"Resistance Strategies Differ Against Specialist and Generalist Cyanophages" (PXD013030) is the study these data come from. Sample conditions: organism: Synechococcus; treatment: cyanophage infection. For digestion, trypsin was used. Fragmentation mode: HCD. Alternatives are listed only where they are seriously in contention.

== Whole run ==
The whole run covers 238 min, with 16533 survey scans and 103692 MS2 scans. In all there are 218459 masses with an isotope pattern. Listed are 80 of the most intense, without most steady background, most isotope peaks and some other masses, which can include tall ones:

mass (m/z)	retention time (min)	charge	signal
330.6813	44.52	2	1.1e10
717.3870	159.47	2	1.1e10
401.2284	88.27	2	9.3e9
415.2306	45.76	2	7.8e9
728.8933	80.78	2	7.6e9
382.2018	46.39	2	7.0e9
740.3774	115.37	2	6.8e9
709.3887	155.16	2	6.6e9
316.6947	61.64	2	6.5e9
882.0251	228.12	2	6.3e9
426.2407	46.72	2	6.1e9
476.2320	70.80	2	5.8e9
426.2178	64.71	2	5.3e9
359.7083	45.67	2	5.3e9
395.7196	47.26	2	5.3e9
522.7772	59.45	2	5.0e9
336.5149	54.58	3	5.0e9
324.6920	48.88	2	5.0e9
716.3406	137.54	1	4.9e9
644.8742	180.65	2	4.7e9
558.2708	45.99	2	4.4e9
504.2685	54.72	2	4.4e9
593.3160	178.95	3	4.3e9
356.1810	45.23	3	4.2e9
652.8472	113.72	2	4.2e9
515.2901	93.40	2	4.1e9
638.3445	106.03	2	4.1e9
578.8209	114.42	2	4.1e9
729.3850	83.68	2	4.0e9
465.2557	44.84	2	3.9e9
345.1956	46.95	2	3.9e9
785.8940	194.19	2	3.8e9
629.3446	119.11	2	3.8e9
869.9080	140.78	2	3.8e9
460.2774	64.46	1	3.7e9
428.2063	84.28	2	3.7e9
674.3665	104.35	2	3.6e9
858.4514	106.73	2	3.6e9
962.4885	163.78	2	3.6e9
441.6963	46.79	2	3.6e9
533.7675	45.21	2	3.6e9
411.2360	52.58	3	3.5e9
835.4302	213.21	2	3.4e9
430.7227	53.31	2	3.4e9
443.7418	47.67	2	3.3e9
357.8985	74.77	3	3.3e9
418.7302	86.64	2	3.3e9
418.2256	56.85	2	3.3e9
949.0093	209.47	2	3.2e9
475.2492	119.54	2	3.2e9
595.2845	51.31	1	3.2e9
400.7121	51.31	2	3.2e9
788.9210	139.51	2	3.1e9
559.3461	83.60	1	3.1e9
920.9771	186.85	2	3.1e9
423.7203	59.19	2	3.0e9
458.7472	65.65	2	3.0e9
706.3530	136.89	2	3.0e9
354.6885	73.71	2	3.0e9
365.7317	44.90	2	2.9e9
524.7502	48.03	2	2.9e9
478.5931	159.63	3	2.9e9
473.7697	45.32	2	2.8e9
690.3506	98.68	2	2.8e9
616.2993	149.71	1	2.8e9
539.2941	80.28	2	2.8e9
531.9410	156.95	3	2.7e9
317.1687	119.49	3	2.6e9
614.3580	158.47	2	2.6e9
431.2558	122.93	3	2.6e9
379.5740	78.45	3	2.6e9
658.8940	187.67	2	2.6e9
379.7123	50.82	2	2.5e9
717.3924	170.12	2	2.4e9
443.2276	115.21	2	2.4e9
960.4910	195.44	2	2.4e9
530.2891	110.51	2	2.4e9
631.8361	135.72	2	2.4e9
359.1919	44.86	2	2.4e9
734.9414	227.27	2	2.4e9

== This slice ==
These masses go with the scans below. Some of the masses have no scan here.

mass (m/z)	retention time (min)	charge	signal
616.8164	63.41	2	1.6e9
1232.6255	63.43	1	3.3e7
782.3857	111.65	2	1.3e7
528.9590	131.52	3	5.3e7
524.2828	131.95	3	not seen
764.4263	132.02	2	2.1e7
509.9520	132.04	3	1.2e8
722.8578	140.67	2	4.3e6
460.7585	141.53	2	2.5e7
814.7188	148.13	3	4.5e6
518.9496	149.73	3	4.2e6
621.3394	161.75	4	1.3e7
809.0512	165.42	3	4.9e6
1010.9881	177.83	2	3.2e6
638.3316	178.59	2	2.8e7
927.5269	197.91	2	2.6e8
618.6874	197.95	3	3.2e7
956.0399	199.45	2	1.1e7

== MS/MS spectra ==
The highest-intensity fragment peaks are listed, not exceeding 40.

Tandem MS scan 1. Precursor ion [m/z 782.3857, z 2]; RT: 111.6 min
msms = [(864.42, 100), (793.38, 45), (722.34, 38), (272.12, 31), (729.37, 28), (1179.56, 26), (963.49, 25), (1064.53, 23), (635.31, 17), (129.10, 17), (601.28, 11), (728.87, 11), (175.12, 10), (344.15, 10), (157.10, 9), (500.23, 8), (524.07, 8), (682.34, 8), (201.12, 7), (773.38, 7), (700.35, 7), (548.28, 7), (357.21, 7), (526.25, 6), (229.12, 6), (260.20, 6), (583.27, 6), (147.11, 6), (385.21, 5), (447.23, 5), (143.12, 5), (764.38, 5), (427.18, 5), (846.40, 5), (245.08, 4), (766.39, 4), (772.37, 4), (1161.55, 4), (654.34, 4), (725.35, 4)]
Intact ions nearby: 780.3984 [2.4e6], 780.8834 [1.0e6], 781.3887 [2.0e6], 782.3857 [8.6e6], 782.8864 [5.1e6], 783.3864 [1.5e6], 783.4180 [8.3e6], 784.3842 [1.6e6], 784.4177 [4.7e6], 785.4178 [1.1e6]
Best match: GVDLDTVAASSTSNAR, 0.99
Peak identities:
ion	m/z
a2	129.10
b2	157.10
y1	175.12
TV internal	201.12
DL internal	229.12
b3	272.12
DLD internal	344.15
a4	357.21
b4	385.21
y4	447.23
b5	500.23
y5	548.28
b6-H2O	583.27
b6	601.28
y6	635.31
b7-H2O	682.34
b7	700.35
y7	722.34
parent-H2O 2+	773.38
y8	793.38
y9-H2O	846.40
y9	864.42
y10	963.49
y11	1064.53
y12-H2O	1161.55
y12	1179.56

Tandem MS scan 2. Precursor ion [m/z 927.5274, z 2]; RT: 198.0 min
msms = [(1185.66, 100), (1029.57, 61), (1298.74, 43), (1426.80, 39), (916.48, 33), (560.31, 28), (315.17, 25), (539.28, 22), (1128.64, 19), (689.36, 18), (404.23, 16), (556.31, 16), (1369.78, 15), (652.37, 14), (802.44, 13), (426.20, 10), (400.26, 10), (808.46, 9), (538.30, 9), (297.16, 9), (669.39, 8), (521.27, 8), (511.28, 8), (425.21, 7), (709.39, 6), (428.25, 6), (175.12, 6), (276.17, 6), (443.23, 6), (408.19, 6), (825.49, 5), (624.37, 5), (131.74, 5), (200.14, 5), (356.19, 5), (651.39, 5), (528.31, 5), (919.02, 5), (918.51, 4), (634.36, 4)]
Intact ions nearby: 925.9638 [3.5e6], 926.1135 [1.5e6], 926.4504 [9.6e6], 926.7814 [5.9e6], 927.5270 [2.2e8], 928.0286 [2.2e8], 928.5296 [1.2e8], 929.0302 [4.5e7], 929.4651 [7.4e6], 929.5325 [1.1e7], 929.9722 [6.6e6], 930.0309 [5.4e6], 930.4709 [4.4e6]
Best match: LSNLGALGVLNLEGVQTR, 0.99
Peak identities:
ion	m/z
y1	175.12
y2	276.17
b3-H2O	297.16
b3	315.17
NLGA internal	356.19
a4	400.26
y3	404.23
b4	428.25
a6	528.31
b6-H2O	538.30
b6-NH3	539.28
b6	556.31
y5	560.31
b7-H2O	651.39
b7-NH3	652.37
b7	669.39
y6	689.36
b8-NH3	709.39
y7	802.44
b9-NH3	808.46
b9	825.49
y8	916.48
y9	1029.57
y10	1128.64
y11	1185.66
y12	1298.74
y13	1369.78
y14	1426.80

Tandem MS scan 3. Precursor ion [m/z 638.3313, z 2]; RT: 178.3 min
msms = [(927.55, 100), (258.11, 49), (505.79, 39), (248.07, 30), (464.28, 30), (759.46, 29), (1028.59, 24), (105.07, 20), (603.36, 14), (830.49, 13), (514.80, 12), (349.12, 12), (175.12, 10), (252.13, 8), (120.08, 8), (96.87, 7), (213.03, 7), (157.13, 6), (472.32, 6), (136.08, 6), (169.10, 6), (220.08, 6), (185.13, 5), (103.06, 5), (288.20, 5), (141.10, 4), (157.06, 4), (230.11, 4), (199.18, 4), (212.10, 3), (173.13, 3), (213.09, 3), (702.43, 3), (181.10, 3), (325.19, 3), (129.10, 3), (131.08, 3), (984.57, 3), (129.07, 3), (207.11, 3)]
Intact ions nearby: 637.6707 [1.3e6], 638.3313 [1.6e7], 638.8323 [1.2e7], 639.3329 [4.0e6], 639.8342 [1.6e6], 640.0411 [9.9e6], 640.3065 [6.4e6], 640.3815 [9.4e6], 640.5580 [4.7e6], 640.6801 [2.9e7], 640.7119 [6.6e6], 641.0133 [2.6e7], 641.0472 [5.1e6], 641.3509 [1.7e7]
Best match: SC[+57.0215]TPAGVMALLR, 0.99
Peak identities:
ion	m/z
AG internal	129.07
PA-CO internal	141.10
AL-CO internal	157.13
PA internal	169.10
y1	175.12
AL internal	185.13
a2	220.08
b2	248.07
y2	288.20
PAGV internal	325.19
b3	349.12
y9 2+	464.28
y4	472.32
y10-H2O 2+	505.79
y10 2+	514.80
y5	603.36
y6	702.43
y7	759.46
y8	830.49
y9	927.55
y10	1028.59

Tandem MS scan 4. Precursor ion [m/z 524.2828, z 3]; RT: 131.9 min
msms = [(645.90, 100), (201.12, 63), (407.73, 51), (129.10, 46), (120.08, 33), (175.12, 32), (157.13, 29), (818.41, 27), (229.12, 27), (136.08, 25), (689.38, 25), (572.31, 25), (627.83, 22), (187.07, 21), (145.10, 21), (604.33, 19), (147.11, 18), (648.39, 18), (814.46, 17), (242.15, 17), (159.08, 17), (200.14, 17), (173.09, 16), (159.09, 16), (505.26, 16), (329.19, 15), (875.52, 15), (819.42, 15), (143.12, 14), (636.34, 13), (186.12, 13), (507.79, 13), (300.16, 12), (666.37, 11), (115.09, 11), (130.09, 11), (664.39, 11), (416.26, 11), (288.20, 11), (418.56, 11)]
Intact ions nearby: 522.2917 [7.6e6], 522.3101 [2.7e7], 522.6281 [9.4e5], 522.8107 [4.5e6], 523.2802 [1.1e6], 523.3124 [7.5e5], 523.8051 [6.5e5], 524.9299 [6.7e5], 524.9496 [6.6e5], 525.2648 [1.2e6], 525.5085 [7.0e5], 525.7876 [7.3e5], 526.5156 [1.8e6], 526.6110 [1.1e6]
Best match: DALQESLPM[+15.9949]LKPGR, 0.99
Peak identities:
ion	m/z
a2	159.08
y1	175.12
b2	187.07
b3	300.16
y3	329.19
y7 2+	407.73
y9 2+	507.79
y10 2+	572.31
y11-NH3 2+	627.83
y11 2+	636.34
y7	814.46

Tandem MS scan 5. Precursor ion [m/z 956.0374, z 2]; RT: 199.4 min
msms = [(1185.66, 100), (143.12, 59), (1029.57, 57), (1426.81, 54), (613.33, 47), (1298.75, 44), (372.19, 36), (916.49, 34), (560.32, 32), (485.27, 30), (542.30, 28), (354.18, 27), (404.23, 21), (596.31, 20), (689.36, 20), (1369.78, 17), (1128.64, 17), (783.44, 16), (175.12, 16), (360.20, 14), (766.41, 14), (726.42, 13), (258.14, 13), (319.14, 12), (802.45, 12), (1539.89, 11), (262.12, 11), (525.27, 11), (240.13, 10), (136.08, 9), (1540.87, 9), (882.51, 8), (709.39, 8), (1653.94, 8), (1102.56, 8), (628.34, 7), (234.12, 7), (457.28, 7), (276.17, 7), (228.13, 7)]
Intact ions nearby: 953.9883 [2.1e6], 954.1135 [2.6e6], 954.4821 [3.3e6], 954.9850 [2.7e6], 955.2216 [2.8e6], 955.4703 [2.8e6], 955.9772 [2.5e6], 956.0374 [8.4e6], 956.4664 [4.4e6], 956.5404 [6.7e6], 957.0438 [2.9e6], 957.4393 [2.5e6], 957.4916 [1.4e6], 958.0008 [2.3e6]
Compared with scan 2, this peptide measures about 57.02 Da heavier. Recurring here: that scan's y7, y8, y9, y10, y11, y12, y13 and y14. Moved by the same mass: that scan's b3 to 372.19, b4 to 485.27, b6 to 613.33, b7 to 726.42, b9 to 882.51.
Best match: [+57.0215]-LSNLGALGVLNLEGVQTR, 0.60
Peak identities:
ion	m/z
a1	143.12
y1	175.12
NL internal	228.13
b2-H2O	240.13
b2	258.14
y2	276.17
b3-H2O	354.18
b3	372.19
y3	404.23
a4	457.28
b4	485.27
b5-NH3	525.27
b5	542.30
y5	560.32
b6-NH3	596.31
b6	613.33
y6	689.36
b7-NH3	709.39
b7	726.42
b8-NH3	766.41
b8	783.44
y7	802.45
b9	882.51
y8	916.49
y9	1029.57
y10	1128.64
y11	1185.66
y12	1298.75
y13	1369.78
y14	1426.81
y15	1539.89
y16	1653.94

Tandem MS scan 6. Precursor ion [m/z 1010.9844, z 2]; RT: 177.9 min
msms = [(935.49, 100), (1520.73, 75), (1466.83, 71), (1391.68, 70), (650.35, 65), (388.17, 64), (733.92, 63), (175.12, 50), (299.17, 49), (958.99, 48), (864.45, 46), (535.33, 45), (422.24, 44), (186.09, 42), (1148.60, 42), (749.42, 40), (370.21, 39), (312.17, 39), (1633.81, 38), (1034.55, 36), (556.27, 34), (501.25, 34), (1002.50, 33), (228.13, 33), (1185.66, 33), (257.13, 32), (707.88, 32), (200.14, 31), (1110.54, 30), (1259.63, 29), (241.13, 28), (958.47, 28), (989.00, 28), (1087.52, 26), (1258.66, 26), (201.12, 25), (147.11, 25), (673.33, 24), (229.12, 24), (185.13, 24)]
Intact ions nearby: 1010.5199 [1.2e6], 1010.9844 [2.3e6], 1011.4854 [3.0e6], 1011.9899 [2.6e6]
Best match: GGAMALEDQNVADVDLFQK, 0.98
Peak identities:
ion	m/z
y1	147.11
AL internal	185.13
b3	186.09
DL-CO internal	201.12
DL internal	229.12
b5	388.17
y3	422.24
b6	501.25
y4	535.33
y5	650.35
y6	749.42
y7	864.45
y8	935.49
y9	1034.55
y10	1148.60
y11-H2O	1258.66
y11-NH3	1259.63
y12	1391.68
y13	1520.73
y14	1633.81

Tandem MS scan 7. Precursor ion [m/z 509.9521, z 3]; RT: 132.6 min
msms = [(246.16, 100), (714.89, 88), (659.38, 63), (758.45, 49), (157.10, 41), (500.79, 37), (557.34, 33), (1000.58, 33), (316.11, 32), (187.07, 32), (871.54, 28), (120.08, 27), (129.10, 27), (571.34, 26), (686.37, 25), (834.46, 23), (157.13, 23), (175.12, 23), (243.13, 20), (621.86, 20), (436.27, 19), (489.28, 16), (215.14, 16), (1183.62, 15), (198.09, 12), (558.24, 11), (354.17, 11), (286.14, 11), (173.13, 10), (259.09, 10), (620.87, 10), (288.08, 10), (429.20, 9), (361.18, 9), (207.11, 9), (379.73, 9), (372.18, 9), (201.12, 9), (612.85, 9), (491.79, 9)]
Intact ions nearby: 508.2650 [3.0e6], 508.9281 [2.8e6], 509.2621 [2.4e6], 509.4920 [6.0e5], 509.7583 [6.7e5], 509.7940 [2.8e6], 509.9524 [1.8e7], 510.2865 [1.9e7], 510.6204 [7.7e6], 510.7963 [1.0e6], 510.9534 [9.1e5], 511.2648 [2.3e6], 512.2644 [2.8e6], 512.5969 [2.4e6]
Best match: VGEEIEIVGIKDAR, 0.99
Peak identities:
ion	m/z
a2	129.10
b2	157.10
y1	175.12
GE internal	187.07
EI-CO internal	215.14
EI internal	243.13
y2	246.16
EE internal	259.09
b3	286.14
GEE internal	316.11
EEI-H2O internal	354.17
y3	361.18
EEI internal	372.18
y7 2+	379.73
GEEI internal	429.20
y8 2+	436.27
y4	489.28
y9-H2O 2+	491.79
y9 2+	500.79
y10 2+	557.34
y11-H2O 2+	612.85
y11 2+	621.86
y6	659.38
y12 2+	686.37
y13 2+	714.89
y7	758.45
y8	871.54
y9	1000.58

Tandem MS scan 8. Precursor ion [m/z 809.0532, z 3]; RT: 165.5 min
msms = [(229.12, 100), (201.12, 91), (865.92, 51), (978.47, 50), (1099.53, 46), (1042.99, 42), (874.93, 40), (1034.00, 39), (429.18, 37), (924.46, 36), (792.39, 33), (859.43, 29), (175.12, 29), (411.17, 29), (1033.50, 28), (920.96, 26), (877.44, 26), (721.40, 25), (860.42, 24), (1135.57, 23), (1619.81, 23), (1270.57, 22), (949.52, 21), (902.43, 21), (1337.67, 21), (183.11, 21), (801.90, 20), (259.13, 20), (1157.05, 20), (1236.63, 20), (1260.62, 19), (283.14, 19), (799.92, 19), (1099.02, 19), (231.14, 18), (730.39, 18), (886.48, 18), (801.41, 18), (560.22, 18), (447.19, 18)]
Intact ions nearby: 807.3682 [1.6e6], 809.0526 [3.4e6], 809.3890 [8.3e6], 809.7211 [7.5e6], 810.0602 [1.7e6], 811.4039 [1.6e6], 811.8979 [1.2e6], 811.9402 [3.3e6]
Best match: EVMSMVEPGQTTGELDAFAEKR, 0.99
Peak identities:
ion	m/z
y1	175.12
a2	201.12
b2	229.12
PGQ internal	283.14
b4-H2O	429.18
b4	447.19
b5-H2O	560.22
y6	721.40
y15-H2O 2+	801.41
y15-NH3 2+	801.90
y16-H2O 2+	865.92
y16 2+	874.93
y17 2+	924.46
y8	949.52
y19 2+	1033.50
y19 2+ 13C	1034.00
y20 2+	1099.02
y20 2+ 13C	1099.53
y10	1135.57
y11	1236.63
y12	1337.67
y15	1619.81

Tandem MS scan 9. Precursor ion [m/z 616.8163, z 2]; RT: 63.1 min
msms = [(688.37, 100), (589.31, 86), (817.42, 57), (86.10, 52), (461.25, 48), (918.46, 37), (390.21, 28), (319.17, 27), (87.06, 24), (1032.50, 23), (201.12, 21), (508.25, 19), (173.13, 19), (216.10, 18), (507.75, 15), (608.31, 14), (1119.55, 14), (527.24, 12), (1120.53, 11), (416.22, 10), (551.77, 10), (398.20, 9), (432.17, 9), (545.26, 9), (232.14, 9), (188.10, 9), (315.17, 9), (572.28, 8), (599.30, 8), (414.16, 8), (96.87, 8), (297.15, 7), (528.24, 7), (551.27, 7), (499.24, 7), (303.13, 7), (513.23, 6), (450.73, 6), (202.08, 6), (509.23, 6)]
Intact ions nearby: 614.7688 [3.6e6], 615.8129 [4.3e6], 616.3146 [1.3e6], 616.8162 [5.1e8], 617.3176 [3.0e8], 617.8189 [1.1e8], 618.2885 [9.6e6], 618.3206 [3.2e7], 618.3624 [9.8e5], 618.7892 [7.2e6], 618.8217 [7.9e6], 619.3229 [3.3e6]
Best match: LSNTEVQAASGR, 0.99
Peak identities:
ion	m/z
immonium L/I	86.10
immonium N	87.06
a2	173.13
NT-CO internal	188.10
b2	201.12
SN internal	202.08
NT internal	216.10
y2	232.14
b3-H2O	297.15
SNT internal	303.13
b3	315.17
y3	319.17
y4	390.21
b4-H2O	398.20
b4	416.22
SNTE internal	432.17
y9-H2O 2+	450.73
y5	461.25
y10-H2O 2+	507.75
y10-NH3 2+	508.25
b5-H2O	527.24
b5-NH3	528.24
b5	545.26
y11-H2O 2+	551.27
y6-NH3	572.28
y6	589.31
parent-NH3 2+	608.31
y7	688.37
y8	817.42
y9	918.46
y10	1032.50
y11	1119.55

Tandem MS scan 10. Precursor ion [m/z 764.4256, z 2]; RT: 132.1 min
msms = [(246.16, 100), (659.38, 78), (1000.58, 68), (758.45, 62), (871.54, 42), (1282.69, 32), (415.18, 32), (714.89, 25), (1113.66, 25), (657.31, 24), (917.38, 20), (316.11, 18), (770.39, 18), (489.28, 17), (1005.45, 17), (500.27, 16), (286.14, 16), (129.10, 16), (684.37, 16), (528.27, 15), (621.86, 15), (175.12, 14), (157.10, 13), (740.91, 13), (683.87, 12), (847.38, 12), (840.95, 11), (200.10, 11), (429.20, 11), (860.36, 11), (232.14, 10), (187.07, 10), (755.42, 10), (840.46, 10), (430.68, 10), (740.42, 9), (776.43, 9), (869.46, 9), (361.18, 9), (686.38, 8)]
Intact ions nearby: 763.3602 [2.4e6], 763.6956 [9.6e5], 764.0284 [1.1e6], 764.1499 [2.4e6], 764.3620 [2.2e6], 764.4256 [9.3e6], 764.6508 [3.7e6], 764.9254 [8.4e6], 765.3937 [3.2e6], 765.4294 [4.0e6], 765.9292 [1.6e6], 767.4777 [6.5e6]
The same neutral mass as scan 7, at another charge. Recurring here: scan 7's y4, y6, y7, y8, y9, y11 2+, y12 2+ and y13 2+.
Best match: VGEEIEIVGIKDAR, 0.99
Peak identities:
ion	m/z
a2	129.10
b2	157.10
y1	175.12
GE internal	187.07
y2	246.16
b3	286.14
GEE internal	316.11
y3	361.18
b4	415.18
GEEI internal	429.20
y4	489.28
a5	500.27
b5	528.27
y11 2+	621.86
b6	657.31
y6	659.38
y12 2+	686.38
y13 2+	714.89
parent-H2O 2+	755.42
y7	758.45
b7	770.39
b8	869.46
y8	871.54
y9	1000.58
y10	1113.66
b12	1282.69

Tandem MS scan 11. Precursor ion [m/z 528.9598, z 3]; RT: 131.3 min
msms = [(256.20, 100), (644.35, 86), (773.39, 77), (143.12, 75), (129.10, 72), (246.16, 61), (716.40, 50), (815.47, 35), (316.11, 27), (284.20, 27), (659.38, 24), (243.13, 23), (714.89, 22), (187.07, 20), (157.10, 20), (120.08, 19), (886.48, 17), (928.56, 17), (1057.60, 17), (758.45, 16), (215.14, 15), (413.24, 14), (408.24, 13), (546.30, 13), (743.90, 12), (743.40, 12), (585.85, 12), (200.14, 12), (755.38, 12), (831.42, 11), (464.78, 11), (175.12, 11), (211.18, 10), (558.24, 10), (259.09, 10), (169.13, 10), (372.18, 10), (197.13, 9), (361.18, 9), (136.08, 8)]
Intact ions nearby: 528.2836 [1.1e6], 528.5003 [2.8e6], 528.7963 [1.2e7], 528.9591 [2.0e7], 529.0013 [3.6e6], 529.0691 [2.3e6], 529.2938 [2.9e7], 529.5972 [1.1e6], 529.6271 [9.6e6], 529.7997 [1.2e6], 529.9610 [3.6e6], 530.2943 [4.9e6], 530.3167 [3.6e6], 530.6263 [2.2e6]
Best match: no confident match

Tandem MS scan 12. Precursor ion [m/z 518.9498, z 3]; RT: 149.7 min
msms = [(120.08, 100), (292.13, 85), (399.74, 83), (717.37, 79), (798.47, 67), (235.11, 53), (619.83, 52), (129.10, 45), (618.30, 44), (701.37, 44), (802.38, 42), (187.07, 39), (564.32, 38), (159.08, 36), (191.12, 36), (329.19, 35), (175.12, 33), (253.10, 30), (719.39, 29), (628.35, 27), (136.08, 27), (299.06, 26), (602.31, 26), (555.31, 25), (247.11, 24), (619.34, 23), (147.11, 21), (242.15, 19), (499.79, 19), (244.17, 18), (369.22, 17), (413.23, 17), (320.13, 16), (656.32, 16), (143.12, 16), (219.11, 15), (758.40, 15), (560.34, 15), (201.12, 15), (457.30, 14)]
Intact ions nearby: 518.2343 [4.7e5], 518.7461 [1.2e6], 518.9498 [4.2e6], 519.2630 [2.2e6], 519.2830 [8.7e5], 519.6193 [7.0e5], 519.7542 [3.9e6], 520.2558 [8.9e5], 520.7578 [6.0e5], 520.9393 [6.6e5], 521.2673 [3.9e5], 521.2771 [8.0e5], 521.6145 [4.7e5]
Against scan 4, this peptide measures about 16.00 Da lighter. Shared peaks include scan 4's b2, y1 and y3. Moved by the same mass, divided by the ion's charge: scan 4's y7 to 798.47, y7 2+ to 399.74, y9 2+ to 499.79, y10 2+ to 564.32, y11 2+ to 628.35.
Best match: DALQESLPMLKPGR, 0.99
Peak identities:
ion	m/z
a2	159.08
y1	175.12
b2	187.07
y3	329.19
y7 2+	399.74
y9 2+	499.79
y10-H2O 2+	555.31
y10 2+	564.32
y11-H2O 2+	619.34
y11-NH3 2+	619.83
y11 2+	628.35
y7	798.47

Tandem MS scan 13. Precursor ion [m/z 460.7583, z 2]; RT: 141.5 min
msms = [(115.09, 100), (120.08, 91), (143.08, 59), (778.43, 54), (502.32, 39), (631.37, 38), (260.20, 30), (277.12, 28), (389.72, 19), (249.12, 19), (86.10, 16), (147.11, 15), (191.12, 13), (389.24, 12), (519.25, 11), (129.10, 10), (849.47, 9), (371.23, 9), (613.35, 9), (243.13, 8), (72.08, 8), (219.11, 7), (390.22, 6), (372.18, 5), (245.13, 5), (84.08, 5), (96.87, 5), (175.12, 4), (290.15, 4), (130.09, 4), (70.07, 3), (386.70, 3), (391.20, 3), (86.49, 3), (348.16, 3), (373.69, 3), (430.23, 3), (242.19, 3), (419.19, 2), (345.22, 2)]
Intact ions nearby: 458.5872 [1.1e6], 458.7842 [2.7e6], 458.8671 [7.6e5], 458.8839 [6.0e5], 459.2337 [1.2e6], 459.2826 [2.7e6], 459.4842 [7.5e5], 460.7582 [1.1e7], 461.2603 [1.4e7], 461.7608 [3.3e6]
Best match: AAFEIELK, 0.99
Peak identities:
ion	m/z
immonium K-NH3	84.08
immonium L/I	86.10
a2	115.09
immonium F	120.08
y1-H2O	129.10
y1-NH3	130.09
b2	143.08
y1	147.11
AF-CO internal	191.12
AF internal	219.11
y2-H2O	242.19
EI internal	243.13
FE-CO internal	249.12
y2	260.20
FE internal	277.12
b3	290.15
AFE internal	348.16
y3-H2O	371.23
EIE internal	372.18
y3	389.24
y6 2+	389.72
b4	419.19
y4	502.32
FEIE internal	519.25
y5-H2O	613.35
y5	631.37
y6	778.43
y7	849.47

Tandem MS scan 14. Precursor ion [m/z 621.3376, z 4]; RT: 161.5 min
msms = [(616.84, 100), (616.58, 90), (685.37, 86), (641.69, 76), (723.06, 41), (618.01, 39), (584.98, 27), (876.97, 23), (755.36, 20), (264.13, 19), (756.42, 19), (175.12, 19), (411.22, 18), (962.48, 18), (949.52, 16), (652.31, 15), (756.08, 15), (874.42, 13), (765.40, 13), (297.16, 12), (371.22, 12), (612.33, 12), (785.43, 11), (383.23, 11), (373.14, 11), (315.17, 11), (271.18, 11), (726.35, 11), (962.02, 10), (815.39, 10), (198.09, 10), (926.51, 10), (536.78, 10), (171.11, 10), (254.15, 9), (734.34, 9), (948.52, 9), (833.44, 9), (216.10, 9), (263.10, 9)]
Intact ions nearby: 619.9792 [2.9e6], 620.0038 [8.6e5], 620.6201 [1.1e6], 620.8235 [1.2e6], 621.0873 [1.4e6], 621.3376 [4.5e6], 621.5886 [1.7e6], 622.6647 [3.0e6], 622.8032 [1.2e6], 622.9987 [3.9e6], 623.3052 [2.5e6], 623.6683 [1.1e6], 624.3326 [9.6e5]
Best match: QSVIMAVSSGLGRPEVEAELPRR with an M+1 precursor, 0.90
Peak identities:
ion	m/z
AV internal	171.11
y1	175.12
b2-H2O	198.09
b2	216.10
y4 2+	271.18
b3-H2O	297.16
b3	315.17
y6 2+	371.22
b4-NH3	411.22
y16 3+	584.98
parent-H2O 4+	616.58
parent-NH3 4+	616.84
y17 3+	618.01
y18 3+	641.69
y19 3+	685.37
y20 3+	723.06
y21 3+	756.08
y16 2+	876.97
y17 2+	926.51
y18 2+	962.02
b19-NH3 2+	962.48

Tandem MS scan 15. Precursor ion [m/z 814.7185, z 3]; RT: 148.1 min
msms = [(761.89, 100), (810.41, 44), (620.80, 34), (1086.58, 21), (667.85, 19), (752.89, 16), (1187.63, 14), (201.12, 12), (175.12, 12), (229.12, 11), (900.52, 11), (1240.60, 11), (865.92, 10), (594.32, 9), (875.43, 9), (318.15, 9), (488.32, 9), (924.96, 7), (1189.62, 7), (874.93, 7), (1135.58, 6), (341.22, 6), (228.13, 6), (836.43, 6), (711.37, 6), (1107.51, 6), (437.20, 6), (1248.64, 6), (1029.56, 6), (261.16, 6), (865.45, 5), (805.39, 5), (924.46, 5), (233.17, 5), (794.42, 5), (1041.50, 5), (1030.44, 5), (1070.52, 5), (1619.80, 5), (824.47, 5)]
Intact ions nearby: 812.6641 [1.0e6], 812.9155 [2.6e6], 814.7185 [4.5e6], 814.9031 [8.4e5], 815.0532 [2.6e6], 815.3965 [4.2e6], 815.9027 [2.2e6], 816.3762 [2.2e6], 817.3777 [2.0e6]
Best match: EVMSM[+15.9949]VEPGQTTGELDAFAEKR with an M+1 precursor, 0.80 or EVM[+15.9949]SMVEPGQTTGELDAFAEKR with an M+1 precursor, 0.10
Localization is not certain.
Peak identities, taking the likeliest candidate:
ion	m/z
y1	175.12
a2	201.12
b2	229.12
y15 2+	810.41
y7	836.43
y16-H2O 2+	865.92
y16 2+	874.93
y16 2+ 13C	875.43
y17 2+	924.46
y17 2+ 13C	924.96
y19 2+	1041.50
y10	1135.58
y15	1619.80

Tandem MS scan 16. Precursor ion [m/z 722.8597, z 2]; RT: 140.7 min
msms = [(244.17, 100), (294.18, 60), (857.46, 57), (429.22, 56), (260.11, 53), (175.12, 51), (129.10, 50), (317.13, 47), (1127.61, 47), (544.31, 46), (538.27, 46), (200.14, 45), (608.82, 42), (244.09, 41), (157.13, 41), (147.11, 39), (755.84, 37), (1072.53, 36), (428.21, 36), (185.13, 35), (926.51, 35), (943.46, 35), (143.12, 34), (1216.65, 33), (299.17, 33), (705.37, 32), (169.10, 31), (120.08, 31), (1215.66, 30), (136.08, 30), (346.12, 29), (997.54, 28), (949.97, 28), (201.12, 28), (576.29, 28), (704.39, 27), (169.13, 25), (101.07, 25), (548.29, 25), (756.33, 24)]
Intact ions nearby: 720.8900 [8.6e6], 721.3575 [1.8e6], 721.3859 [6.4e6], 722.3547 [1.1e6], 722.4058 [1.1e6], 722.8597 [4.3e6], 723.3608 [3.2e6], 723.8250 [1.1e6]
Best match: MGAIGYVN[+0.9840]QSYIK, 0.55 or MGAIGYVNQ[+0.9840]SYIK, 0.05
Localization is not certain.
Peak identities, taking the likeliest candidate:
ion	m/z
immonium Q	101.07
y1-H2O	129.10
immonium Y	136.08
y1	147.11
b3	260.11
y9	1072.53

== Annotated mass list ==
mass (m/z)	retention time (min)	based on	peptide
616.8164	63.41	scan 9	LSNTEVQAASGR
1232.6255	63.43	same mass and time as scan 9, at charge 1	LSNTEVQAASGR
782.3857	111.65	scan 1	GVDLDTVAASSTSNAR
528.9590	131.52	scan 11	no label
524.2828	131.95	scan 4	DALQESLPM[+15.9949]LKPGR
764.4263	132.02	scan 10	VGEEIEIVGIKDAR
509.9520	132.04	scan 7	VGEEIEIVGIKDAR
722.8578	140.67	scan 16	MGAIGYVN[+0.9840]QSYIK (uncertain)
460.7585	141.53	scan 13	AAFEIELK
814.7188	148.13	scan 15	EVMSM[+15.9949]VEPGQTTGELDAFAEKR with an M+1 precursor (site uncertain)
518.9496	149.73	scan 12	DALQESLPMLKPGR
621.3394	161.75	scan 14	QSVIMAVSSGLGRPEVEAELPRR with an M+1 precursor
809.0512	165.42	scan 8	EVMSMVEPGQTTGELDAFAEKR
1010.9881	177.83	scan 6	GGAMALEDQNVADVDLFQK
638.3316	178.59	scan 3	SC[+57.0215]TPAGVMALLR
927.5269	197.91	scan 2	LSNLGALGVLNLEGVQTR
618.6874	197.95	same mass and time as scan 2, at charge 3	LSNLGALGVLNLEGVQTR
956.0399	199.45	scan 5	[+57.0215]-LSNLGALGVLNLEGVQTR (uncertain)